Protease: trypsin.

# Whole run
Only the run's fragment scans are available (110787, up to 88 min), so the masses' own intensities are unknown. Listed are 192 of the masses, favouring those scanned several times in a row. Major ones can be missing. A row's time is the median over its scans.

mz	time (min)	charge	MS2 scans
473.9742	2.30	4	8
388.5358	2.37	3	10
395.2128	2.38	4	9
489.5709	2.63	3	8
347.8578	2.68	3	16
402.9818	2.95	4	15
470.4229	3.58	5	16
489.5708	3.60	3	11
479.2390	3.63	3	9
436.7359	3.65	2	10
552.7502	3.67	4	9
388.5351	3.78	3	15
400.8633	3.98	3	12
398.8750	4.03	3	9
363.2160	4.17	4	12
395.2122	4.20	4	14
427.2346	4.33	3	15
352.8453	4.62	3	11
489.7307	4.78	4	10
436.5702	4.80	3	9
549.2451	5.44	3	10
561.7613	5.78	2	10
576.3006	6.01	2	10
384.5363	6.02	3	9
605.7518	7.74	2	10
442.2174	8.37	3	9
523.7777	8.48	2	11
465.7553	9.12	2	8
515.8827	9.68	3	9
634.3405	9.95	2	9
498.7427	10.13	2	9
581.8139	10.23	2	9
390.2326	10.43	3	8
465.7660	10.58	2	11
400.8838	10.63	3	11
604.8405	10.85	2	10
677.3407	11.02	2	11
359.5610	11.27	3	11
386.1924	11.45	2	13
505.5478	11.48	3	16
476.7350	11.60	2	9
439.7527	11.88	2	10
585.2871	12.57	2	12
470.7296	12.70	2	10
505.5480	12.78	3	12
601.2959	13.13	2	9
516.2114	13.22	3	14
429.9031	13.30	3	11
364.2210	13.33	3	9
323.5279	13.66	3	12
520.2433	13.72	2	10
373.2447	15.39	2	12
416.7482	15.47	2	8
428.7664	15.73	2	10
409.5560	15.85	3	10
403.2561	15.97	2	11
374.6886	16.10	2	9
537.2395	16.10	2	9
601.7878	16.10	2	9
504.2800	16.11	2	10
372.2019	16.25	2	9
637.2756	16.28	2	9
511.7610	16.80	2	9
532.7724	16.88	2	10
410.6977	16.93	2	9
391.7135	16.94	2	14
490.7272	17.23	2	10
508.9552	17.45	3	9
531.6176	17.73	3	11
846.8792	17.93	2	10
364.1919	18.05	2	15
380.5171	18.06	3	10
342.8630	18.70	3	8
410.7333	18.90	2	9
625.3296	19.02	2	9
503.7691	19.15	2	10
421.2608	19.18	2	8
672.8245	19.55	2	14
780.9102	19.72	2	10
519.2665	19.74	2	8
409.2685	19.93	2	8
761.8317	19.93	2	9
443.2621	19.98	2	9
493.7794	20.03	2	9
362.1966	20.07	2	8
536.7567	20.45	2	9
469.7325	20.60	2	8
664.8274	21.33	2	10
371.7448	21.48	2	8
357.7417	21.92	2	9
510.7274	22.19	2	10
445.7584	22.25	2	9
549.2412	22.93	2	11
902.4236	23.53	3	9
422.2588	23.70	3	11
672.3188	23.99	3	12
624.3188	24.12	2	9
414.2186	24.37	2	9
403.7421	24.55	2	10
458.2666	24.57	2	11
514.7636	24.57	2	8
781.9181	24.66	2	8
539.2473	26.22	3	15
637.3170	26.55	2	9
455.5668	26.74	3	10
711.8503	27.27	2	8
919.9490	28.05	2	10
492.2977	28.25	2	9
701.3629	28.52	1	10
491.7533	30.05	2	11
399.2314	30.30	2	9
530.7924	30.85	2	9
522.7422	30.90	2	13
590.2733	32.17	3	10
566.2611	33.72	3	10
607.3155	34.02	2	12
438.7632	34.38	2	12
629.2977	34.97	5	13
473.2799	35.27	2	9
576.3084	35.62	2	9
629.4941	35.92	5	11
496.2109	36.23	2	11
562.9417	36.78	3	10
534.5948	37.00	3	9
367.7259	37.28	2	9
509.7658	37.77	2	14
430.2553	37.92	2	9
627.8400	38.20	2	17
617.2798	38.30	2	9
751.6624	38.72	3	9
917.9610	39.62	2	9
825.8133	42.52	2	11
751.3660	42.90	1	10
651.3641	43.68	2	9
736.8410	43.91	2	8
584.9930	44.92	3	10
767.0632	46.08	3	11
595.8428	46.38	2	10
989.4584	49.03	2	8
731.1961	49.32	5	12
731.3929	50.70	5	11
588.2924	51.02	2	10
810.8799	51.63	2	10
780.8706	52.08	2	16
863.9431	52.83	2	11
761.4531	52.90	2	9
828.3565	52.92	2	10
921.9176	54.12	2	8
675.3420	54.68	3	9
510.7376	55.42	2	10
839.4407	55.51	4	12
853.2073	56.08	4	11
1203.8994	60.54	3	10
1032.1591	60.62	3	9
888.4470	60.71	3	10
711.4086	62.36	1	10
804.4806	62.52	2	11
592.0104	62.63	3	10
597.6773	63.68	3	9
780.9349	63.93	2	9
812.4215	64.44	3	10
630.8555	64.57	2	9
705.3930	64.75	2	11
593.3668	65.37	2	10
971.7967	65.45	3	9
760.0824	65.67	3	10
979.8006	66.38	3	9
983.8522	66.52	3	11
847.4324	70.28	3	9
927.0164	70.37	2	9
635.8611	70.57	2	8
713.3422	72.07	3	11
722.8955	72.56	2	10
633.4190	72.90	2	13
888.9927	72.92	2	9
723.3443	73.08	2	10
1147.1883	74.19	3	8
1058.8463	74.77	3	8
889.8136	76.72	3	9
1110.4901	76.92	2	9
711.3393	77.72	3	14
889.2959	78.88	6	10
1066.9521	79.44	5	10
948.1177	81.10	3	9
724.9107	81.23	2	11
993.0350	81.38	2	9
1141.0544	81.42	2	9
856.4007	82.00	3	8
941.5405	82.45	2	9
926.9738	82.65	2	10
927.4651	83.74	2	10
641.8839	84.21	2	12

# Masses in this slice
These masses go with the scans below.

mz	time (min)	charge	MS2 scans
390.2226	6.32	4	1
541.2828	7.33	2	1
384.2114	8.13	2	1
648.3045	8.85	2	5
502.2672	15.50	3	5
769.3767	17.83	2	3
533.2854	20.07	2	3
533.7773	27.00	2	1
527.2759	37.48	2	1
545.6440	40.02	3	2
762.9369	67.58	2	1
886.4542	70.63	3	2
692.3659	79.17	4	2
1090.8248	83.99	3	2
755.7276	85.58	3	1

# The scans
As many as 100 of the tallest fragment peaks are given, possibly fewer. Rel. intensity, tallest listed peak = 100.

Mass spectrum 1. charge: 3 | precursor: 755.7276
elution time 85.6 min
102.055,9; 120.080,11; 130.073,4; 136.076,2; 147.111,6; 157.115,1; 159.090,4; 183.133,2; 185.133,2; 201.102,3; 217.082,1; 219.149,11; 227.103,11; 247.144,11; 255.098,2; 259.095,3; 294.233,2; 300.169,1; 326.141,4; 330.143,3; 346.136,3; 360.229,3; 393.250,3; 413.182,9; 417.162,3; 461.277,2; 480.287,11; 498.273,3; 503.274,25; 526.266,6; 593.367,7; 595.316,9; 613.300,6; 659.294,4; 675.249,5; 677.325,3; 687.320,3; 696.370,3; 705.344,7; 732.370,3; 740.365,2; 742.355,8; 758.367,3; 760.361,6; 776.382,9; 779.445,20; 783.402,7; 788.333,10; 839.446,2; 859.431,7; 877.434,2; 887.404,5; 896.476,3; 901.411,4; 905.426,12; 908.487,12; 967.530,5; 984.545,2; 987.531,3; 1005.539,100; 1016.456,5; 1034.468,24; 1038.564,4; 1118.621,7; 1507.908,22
Peptide: VFITDEAEELIPEWLSFVK [very strong, 99%]
Assigned peaks: y1 = 147.111, y3 = 393.250, y4 = 480.287, y5 = 593.367, y6 = 779.445, y7 = 908.487, y8 = 1005.539, y8^2 = 503.274, y9 = 1118.621, b2 = 247.144, b3 = 360.229, b4 = 461.277, b6 = 705.344, b7 = 776.382, b8 = 905.426, b9 = 1034.468, y8-18 = 987.531, b7-18 = 758.367, b9-18 = 1016.456, a2 = 219.149, a8 = 877.434, internal-TD = 217.082, internal-PE = 227.103, internal-WL = 300.169, internal-PEW = 413.182, internal-TDEA = 417.162, internal-IPEW = 526.266, internal-PEWLS = 613.300, imm(E) = 102.055, imm(F) = 120.080, imm(W) = 159.090

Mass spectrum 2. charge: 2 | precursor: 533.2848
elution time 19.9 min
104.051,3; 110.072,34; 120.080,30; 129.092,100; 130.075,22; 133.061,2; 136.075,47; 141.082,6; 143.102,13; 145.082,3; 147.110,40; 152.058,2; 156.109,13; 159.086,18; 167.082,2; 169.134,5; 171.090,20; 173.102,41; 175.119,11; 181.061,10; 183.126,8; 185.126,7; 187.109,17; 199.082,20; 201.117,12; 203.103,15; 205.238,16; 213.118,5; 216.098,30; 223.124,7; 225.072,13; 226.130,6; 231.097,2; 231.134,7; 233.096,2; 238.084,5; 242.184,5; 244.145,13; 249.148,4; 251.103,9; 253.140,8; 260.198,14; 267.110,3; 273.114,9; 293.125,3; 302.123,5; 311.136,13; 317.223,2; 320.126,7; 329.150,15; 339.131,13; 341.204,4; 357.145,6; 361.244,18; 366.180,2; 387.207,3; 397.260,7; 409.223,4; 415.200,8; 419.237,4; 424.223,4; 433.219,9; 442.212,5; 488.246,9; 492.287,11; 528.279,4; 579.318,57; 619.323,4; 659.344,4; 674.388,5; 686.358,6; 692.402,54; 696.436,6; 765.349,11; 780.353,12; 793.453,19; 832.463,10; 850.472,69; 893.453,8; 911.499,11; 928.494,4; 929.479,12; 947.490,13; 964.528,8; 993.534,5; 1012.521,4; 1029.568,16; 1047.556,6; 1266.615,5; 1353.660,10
Peptide: TNGTLSMTLK [very strong, 99%]
Assigned peaks: y1 = 147.110, y2 = 260.198, y3 = 361.244, y4 = 492.287, y5 = 579.318, y6 = 692.402, y7 = 793.453, y8 = 850.472, y9 = 964.528, b2 = 216.098, y6-18 = 674.388, y8-18 = 832.463, y9-17 = 947.490, b4-17 = 357.145, internal-SMT = 320.126, imm(M) = 104.051

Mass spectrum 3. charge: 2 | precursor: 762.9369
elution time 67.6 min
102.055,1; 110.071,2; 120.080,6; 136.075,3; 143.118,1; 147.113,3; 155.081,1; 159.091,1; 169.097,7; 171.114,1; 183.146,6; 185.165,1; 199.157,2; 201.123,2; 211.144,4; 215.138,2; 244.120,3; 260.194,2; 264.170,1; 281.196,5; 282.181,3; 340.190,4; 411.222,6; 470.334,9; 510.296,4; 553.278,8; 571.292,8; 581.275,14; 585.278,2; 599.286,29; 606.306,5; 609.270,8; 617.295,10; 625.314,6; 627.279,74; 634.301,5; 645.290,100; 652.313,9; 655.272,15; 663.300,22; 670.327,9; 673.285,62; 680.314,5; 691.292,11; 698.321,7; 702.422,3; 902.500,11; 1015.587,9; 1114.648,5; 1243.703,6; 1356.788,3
Peptide: APIEVLAETMPILK [strong, 90%]
Assigned peaks: y1 = 147.113, y2 = 260.194, y4 = 470.334, y6 = 702.422, y8 = 902.500, y9 = 1015.587, y10 = 1114.648, y11 = 1243.703, y12 = 1356.788, b2 = 169.097, b3 = 282.181, b4 = 411.222, b5 = 510.296, b3-18 = 264.170, imm(E) = 102.055

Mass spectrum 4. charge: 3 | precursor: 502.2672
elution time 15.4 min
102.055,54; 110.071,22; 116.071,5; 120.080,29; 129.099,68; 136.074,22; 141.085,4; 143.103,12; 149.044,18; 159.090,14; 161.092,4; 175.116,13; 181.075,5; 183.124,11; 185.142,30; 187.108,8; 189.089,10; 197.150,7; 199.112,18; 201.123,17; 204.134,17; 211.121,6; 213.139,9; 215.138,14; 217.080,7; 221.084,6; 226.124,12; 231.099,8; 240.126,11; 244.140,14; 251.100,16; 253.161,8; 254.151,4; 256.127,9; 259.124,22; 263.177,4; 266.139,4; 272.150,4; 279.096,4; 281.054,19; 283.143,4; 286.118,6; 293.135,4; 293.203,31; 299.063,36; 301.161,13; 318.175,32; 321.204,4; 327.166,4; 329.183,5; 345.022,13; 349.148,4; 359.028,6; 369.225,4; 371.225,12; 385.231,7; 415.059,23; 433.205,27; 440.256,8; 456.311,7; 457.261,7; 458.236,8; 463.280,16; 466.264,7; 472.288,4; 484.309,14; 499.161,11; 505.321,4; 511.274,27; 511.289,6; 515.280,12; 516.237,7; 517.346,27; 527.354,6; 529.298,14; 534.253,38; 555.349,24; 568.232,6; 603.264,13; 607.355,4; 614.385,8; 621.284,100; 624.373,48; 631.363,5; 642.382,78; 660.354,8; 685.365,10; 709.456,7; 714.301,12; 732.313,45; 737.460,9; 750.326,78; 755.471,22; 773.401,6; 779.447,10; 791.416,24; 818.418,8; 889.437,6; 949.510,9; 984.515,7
Peptide: KELIASIESTDNGK [very strong, 99%]
Assigned peaks: y2 = 204.134, y3 = 318.175, y4 = 433.205, y5 = 534.253, y6 = 621.284, y7 = 750.326, b3 = 371.225, b4 = 484.309, b5 = 555.349, b6 = 642.382, b7 = 755.471, y2-17 = 187.108, y5-18 = 516.237, y7-18 = 732.313, b6-18 = 624.373, b7-18 = 737.460, a5 = 527.354, a6 = 614.385, imm(E) = 102.055

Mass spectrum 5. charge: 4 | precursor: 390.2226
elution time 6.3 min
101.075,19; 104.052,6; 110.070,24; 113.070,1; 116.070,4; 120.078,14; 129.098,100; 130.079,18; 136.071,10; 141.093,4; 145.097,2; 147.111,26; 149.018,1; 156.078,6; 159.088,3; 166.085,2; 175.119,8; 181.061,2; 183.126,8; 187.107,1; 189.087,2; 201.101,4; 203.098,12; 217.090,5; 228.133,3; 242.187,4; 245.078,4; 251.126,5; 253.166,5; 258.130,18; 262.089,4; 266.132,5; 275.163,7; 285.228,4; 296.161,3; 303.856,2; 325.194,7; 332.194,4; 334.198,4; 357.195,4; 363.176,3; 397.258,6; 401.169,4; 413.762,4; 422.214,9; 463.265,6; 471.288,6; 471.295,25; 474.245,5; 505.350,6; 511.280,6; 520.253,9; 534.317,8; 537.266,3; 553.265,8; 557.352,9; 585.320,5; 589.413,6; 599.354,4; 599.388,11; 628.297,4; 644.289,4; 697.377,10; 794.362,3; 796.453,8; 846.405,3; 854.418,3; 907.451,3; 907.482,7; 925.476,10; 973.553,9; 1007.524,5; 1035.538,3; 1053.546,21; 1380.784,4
Peptide: LKDEVM[+15.9949]NIKPVQK [very strong, 99%]
Assigned peaks: y1 = 147.111, y4 = 471.295, y5 = 599.388, y7^2 = 413.762, y8 = 973.553, y8^3 = 325.194, b2 = 242.187, b5 = 585.320, b7 = 846.405, y12-64 = 1380.784, b12-18^2 = 697.377, imm(M) = 104.052

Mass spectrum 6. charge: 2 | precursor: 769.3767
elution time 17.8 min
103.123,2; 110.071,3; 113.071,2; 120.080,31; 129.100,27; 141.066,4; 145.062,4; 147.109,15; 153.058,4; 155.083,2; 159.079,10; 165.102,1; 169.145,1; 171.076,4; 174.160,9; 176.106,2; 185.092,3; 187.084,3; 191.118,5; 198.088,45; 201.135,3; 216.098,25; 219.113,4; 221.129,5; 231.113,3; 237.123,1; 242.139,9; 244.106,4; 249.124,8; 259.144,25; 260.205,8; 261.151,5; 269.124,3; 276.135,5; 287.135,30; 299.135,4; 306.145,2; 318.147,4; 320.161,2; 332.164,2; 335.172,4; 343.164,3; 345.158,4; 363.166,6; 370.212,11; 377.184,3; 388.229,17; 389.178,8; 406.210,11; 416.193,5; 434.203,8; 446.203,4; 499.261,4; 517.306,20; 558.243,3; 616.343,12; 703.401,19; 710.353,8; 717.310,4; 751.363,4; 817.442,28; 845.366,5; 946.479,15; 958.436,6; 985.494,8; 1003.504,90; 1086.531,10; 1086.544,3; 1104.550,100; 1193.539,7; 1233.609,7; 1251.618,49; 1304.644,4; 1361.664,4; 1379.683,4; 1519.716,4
Peptide: ASGAFTGENSVEQIK [very strong, 99%]
Assigned peaks: y4 = 517.306, y6 = 703.401, y7 = 817.442, y8 = 946.479, y9 = 1003.504, y10 = 1104.550, y11 = 1251.618, y13 = 1379.683, b2 = 159.079, b3 = 216.098, b4 = 287.135, b5 = 434.203, y9-18 = 985.494, y10-18 = 1086.544, y11-18 = 1233.609, y12-18 = 1304.644, y13-18 = 1361.664, b2-18 = 141.066, b3-18 = 198.088, b4-18 = 269.124, b5-18 = 416.193, a5 = 406.210, internal-SG = 145.062, internal-AF-28 = 191.118, internal-AF = 219.113, internal-FT-28 = 221.129, internal-FT-18 = 231.113, internal-FT = 249.124, internal-GAF = 276.135, internal-FTG = 306.145, internal-AFT = 320.161, internal-SGAF = 363.166, internal-GAFT = 377.184, imm(F) = 120.080

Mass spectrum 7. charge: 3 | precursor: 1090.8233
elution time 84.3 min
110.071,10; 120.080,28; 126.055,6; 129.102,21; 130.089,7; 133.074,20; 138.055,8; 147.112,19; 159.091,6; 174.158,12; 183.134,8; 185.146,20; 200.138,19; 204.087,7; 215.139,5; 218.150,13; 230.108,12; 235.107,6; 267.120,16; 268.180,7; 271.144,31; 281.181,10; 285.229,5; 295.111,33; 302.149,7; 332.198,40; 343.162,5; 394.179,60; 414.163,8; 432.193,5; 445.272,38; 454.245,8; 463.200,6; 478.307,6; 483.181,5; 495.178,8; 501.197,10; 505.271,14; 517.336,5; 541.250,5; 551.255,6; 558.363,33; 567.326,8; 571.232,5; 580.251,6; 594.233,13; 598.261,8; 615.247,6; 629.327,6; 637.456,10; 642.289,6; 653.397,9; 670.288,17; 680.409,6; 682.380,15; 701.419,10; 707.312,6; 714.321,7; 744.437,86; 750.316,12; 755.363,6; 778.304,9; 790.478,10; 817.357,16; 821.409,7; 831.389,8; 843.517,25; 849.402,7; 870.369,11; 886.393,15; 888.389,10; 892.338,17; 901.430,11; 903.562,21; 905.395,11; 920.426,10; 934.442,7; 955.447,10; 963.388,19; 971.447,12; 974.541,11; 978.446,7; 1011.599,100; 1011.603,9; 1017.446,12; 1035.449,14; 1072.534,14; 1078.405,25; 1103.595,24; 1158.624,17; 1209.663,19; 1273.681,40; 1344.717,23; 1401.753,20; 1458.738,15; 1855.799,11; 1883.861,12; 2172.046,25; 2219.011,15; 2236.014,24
Peptide: M[+15.9949]FVFEFSMPSDNSGGYNADM[+15.9949]PAVWLLNAK [very strong, 99%]
Assigned peaks: y1 = 147.112, y2 = 218.150, y3 = 332.198, y4 = 445.272, y5 = 558.363, y6 = 744.437, y7 = 843.517, y9 = 1011.599, y10 = 1158.624, y11 = 1273.681, y12 = 1344.717, y13 = 1458.738, y21 = 2236.014, b2 = 295.111, b3 = 394.179, b4 = 541.250, b5 = 670.288, b6 = 817.357, b8 = 1035.449, y1-18 = 129.102, y2-18 = 200.138, y11-64 = 1209.663, y15-17^2 = 831.389, y21-64 = 2172.046, y21-17 = 2219.011, b7-18 = 886.393, a2 = 267.120, internal-FS = 235.107, internal-PSDN = 414.163, internal-PAVW = 454.245, internal-FSMP = 463.200, internal-PSDNS = 501.197, internal-PAVWL = 567.326, internal-PAVWLL = 680.409, imm(F) = 120.080, imm(W) = 159.091

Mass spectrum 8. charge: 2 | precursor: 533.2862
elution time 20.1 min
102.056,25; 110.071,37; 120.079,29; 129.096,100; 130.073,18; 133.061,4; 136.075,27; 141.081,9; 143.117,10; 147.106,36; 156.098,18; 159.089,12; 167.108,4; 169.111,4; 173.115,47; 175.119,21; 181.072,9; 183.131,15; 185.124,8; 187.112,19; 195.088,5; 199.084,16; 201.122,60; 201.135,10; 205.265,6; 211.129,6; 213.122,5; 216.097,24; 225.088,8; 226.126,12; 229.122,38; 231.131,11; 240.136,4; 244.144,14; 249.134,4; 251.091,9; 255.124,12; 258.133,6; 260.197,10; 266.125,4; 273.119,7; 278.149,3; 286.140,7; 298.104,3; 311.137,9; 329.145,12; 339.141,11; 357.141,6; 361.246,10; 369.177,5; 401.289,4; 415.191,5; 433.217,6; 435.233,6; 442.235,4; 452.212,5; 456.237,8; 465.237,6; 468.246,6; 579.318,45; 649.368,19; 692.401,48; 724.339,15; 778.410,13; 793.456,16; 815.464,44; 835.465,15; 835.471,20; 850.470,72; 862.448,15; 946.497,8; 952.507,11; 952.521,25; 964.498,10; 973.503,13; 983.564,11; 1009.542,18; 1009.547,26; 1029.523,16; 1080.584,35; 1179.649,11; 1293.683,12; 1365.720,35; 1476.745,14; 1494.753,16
The same precursor as scan 2 and at about the same time. Shared peaks include that scan's b2, y2, y3, y5, y6, y7 and y8.
Peptide: TNGTLSMTLK [very strong, 99%]
Assigned peaks: y2 = 260.197, y3 = 361.246, y5 = 579.318, y6 = 692.401, y7 = 793.456, y8 = 850.470, b2 = 216.097, b3 = 273.119, y9-18 = 946.497, b4-17 = 357.141

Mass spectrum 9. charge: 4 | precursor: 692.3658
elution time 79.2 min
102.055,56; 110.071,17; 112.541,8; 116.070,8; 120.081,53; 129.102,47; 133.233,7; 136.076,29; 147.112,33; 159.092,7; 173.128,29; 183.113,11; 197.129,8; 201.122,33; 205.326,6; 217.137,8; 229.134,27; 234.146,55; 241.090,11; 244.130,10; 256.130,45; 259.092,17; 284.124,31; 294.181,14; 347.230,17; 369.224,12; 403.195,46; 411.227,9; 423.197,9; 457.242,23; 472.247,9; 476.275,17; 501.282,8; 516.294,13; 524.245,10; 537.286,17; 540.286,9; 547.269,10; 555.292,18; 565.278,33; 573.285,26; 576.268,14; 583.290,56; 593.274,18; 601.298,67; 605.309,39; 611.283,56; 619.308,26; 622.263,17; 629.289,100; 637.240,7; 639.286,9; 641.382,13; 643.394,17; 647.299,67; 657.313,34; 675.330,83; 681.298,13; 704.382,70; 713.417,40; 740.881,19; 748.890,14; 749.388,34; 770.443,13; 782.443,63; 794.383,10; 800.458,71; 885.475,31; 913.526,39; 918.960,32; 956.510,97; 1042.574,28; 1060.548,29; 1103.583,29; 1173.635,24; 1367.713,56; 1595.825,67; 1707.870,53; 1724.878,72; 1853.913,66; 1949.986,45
Peptide: KLQETLSLEEVEGHLNEIVEEISK [very strong, 99%]
Assigned peaks: y1 = 147.112, y2 = 234.146, y3 = 347.230, y4 = 476.275, y5 = 605.309, y6 = 704.382, y9 = 1060.548, y10 = 1173.635, y12 = 1367.713, y13^2 = 748.890, y14 = 1595.825, y15 = 1724.878, y16 = 1853.913, b6 = 713.417, b7 = 800.458, b8 = 913.526, b9 = 1042.574, b17 = 1949.986, y1-18 = 129.102, y15-17 = 1707.870, y16-17^2 = 918.960, b7-18 = 782.443, internal-VEGH = 423.197, imm(E) = 102.055, imm(H) = 110.071

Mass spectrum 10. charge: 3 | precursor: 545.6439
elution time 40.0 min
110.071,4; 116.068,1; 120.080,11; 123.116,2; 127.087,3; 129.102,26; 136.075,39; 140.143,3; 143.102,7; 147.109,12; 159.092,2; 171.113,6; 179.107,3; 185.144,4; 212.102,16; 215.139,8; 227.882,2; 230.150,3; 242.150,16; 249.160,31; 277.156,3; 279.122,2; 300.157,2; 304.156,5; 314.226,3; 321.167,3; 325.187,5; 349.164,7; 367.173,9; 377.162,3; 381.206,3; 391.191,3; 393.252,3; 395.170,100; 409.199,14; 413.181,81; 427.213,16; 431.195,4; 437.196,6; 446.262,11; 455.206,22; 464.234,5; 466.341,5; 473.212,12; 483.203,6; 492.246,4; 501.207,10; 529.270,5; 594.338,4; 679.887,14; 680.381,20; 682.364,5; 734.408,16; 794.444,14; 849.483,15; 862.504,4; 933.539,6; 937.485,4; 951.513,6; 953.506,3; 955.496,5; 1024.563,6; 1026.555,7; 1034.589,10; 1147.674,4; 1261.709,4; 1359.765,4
Peptide: YIPNLTAKPFEITK [moderate, 80%]; or YIPNLTAKPFELTK [very weak, 15%]
I/L variants: identical fragment masses.
Assigned peaks (top candidate): y6 = 734.408, y7 = 862.504, y8 = 933.539, y9 = 1034.589, y10 = 1147.674, y11 = 1261.709, y12^2 = 679.887, b2 = 277.156, y1-18 = 129.102, y2-18 = 230.150, a2 = 249.160, internal-IPN = 325.187, imm(F) = 120.080, imm(Y) = 136.075

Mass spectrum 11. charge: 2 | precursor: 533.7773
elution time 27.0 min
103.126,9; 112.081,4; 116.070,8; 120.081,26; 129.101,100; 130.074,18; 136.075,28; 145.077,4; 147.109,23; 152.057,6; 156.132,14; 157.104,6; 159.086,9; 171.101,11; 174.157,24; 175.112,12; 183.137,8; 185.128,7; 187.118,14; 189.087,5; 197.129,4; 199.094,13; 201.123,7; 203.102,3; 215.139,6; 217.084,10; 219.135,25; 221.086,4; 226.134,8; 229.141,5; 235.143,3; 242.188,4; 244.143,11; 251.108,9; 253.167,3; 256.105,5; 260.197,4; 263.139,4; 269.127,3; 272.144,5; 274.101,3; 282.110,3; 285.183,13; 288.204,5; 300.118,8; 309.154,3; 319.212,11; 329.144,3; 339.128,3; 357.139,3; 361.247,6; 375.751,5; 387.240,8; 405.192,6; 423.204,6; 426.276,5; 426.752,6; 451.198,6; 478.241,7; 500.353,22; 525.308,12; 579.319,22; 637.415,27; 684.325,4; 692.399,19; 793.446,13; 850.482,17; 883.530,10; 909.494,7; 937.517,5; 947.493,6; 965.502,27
Against scan 8, the neutral mass is about 0.98 Da heavier. Shared peaks include that scan's y2, y3, y5, y6, y7 and y8. Moved by the same mass: scan 8's b2 to 217.084, b3 to 274.101.
Peptide: TN[+0.9840]GTLSMTLK [very strong, 99%]
Assigned peaks: y2 = 260.197, y3 = 361.247, y5 = 579.319, y6 = 692.399, y7 = 793.446, y8 = 850.482, y9 = 965.502, b2 = 217.084, b3 = 274.101, y2-18 = 242.188, y9-18 = 947.493, b4-18 = 357.139, a2 = 189.087

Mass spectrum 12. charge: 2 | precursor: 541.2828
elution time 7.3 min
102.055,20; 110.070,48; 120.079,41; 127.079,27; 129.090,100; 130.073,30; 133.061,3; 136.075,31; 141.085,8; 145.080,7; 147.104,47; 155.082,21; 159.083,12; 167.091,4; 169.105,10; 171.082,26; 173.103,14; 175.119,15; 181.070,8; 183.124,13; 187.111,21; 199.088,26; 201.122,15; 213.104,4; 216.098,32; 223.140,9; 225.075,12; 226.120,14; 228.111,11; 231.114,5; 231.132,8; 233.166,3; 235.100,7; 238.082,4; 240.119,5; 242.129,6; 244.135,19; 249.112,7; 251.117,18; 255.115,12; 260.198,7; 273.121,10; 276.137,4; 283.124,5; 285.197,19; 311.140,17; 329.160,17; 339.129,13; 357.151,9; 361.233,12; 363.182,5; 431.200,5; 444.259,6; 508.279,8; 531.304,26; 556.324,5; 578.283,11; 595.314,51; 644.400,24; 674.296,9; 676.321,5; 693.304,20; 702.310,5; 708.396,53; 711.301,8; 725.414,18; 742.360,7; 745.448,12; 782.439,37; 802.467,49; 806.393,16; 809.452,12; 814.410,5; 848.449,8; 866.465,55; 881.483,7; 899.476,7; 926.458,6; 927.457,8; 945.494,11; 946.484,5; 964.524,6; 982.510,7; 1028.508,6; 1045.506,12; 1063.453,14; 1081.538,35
Compared with scan 8, this peptide measures about 15.99 Da heavier. Shared peaks include that scan's b2, b3 and y2. Moved by the same mass: scan 8's y5 to 595.314, y6 to 708.396, y7 to 809.452, y8 to 866.465.
Peptide: TNGTLSM[+15.9949]TLK [very strong, 99%]
Assigned peaks: y2 = 260.198, y4 = 508.279, y5 = 595.314, y6 = 708.396, y7 = 809.452, y8 = 866.465, b2 = 216.098, b3 = 273.121, y5-17 = 578.283, y6-64 = 644.400, y7-64 = 745.448, y8-64 = 802.467, y8-18 = 848.449

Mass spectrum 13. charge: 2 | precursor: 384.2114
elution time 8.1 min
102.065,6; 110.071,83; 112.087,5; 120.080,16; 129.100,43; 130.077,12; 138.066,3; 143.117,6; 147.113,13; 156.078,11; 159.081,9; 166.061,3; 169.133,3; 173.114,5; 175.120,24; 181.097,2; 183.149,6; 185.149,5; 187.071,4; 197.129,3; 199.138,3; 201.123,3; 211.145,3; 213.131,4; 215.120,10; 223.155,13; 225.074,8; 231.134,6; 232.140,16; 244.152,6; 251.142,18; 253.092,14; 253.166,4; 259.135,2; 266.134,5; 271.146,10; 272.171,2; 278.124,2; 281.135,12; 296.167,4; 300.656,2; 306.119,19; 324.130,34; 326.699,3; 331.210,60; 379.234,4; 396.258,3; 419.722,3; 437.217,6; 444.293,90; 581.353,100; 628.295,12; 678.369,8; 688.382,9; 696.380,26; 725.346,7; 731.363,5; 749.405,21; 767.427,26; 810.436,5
Peptide: ADHLVGR [very strong, 99%]
Assigned peaks: y1 = 175.120, y2 = 232.140, y3 = 331.210, y4 = 444.293, y5 = 581.353, y6 = 696.380, b2 = 187.071, b3 = 324.130, b4 = 437.217, y6-18 = 678.369, b3-18 = 306.119, internal-DH = 253.092, imm(H) = 110.071, imm(R-17) = 112.087

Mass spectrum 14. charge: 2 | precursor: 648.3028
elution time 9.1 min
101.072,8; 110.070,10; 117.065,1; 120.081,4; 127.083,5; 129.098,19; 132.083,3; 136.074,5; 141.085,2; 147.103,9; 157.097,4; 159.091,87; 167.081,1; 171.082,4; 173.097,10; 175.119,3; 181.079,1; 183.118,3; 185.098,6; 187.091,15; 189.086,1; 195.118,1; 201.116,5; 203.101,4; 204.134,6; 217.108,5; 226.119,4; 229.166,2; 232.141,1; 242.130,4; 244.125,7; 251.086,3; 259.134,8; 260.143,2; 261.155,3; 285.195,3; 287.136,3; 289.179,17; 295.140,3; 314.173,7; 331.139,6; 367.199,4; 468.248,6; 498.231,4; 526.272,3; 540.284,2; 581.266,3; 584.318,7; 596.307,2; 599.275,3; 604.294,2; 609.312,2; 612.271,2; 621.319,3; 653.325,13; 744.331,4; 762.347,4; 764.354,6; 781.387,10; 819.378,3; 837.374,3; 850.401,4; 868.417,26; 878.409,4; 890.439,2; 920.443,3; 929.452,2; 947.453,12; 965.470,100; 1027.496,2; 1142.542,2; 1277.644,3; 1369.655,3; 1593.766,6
Peptide: SGWPSQGQTYGK [very strong, 99%]
Assigned peaks: y2 = 204.134, y3 = 367.199, y4 = 468.248, y5 = 596.307, y6 = 653.325, y7 = 781.387, y8 = 868.417, y9 = 965.470, b3 = 331.139, y7-17 = 764.354, y8-18 = 850.401, y9-18 = 947.453, a2 = 117.065, internal-GQT = 287.136, internal-PSQGQ = 498.231, imm(Q) = 101.072, imm(Y) = 136.074, imm(W) = 159.091

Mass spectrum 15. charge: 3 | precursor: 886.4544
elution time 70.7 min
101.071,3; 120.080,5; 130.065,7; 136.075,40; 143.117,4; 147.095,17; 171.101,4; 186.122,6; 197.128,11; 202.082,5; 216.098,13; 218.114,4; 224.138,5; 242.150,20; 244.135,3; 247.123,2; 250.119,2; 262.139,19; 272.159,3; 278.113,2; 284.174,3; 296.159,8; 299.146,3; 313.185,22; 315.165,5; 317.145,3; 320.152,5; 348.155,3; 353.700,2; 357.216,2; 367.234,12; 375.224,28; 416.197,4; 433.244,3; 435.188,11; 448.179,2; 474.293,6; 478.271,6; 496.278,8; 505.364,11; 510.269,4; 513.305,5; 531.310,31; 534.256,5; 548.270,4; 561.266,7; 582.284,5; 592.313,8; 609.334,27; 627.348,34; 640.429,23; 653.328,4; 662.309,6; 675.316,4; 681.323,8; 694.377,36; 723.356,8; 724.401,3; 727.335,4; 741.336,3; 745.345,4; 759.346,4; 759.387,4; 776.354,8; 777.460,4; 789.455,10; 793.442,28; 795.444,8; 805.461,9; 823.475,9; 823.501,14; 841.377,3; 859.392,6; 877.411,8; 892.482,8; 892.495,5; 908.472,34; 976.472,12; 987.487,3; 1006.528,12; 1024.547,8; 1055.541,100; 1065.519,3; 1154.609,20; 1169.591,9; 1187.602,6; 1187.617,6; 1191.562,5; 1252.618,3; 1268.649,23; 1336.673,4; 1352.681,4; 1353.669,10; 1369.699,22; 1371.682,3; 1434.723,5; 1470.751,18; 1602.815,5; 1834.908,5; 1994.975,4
Peptide: QLAVTNPVSNYTTNVFDVYGVIDK [very strong, 99%]
Assigned peaks: y2 = 262.139, y3 = 375.224, y4 = 474.293, y5 = 531.310, y6 = 694.377, y7 = 793.442, y8 = 908.472, y9 = 1055.541, y10 = 1154.609, y11 = 1268.649, y12 = 1369.699, y13 = 1470.751, y16 = 1834.908, b2 = 242.150, b3 = 313.185, b5 = 513.305, b6 = 627.348, b7 = 724.401, b8 = 823.475, b10 = 1024.547, b11 = 1187.602, b15 = 1602.815, y3-18 = 357.216, y12-17 = 1352.681, b2-18 = 224.138, b3-17 = 296.159, b5-17 = 496.278, b6-18 = 609.334, b8-18 = 805.461, b9-18 = 892.495, b10-18 = 1006.528, b11-18 = 1169.591, b13-18 = 1371.682, a1 = 101.071, internal-PV = 197.128, internal-SN = 202.082, internal-TN = 216.098, internal-NY-28 = 250.119, internal-AVT = 272.159, internal-NY = 278.113, internal-VTN = 315.165, internal-TTN = 317.145, internal-YGVI = 433.244, internal-DVYG = 435.188, internal-PVSNY = 561.266, imm(F) = 120.080, imm(Y) = 136.075

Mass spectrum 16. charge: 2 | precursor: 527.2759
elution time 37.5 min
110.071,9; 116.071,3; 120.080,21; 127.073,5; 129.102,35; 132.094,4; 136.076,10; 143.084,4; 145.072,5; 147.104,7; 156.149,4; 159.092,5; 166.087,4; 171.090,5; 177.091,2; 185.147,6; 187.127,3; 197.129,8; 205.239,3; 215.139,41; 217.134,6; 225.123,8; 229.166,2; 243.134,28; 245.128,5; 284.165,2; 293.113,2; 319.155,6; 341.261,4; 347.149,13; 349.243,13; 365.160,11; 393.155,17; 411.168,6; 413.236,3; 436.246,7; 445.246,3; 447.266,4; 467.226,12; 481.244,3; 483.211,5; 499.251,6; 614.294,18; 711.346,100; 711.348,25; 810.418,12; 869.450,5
Peptide: ELVPFYER isolated at M+1 [strong, 95%]
Assigned peaks: y3 = 467.226, y4 = 614.294, y5 = 711.346, y6 = 810.418, b2 = 243.134, b2-18 = 225.123, a2 = 215.139, internal-VP = 197.129, internal-PF-28 = 217.134, internal-PF = 245.128, internal-YE = 293.113, imm(F) = 120.080, imm(Y) = 136.076

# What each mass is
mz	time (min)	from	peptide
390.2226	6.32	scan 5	LKDEVM[+15.9949]NIKPVQK
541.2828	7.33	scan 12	TNGTLSM[+15.9949]TLK
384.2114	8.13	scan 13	ADHLVGR
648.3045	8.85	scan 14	SGWPSQGQTYGK
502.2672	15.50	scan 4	KELIASIESTDNGK
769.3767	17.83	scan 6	ASGAFTGENSVEQIK
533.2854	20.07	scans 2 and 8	TNGTLSMTLK
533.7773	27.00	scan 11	TN[+0.9840]GTLSMTLK
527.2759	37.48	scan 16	ELVPFYER isolated at M+1
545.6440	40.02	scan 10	YIPNLTAKPFEITK (I or L uncertain)
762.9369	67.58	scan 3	APIEVLAETMPILK
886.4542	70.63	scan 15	QLAVTNPVSNYTTNVFDVYGVIDK
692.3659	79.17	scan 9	KLQETLSLEEVEGHLNEIVEEISK
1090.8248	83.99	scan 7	M[+15.9949]FVFEFSMPSDNSGGYNADM[+15.9949]PAVWLLNAK
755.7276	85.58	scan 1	VFITDEAEELIPEWLSFVK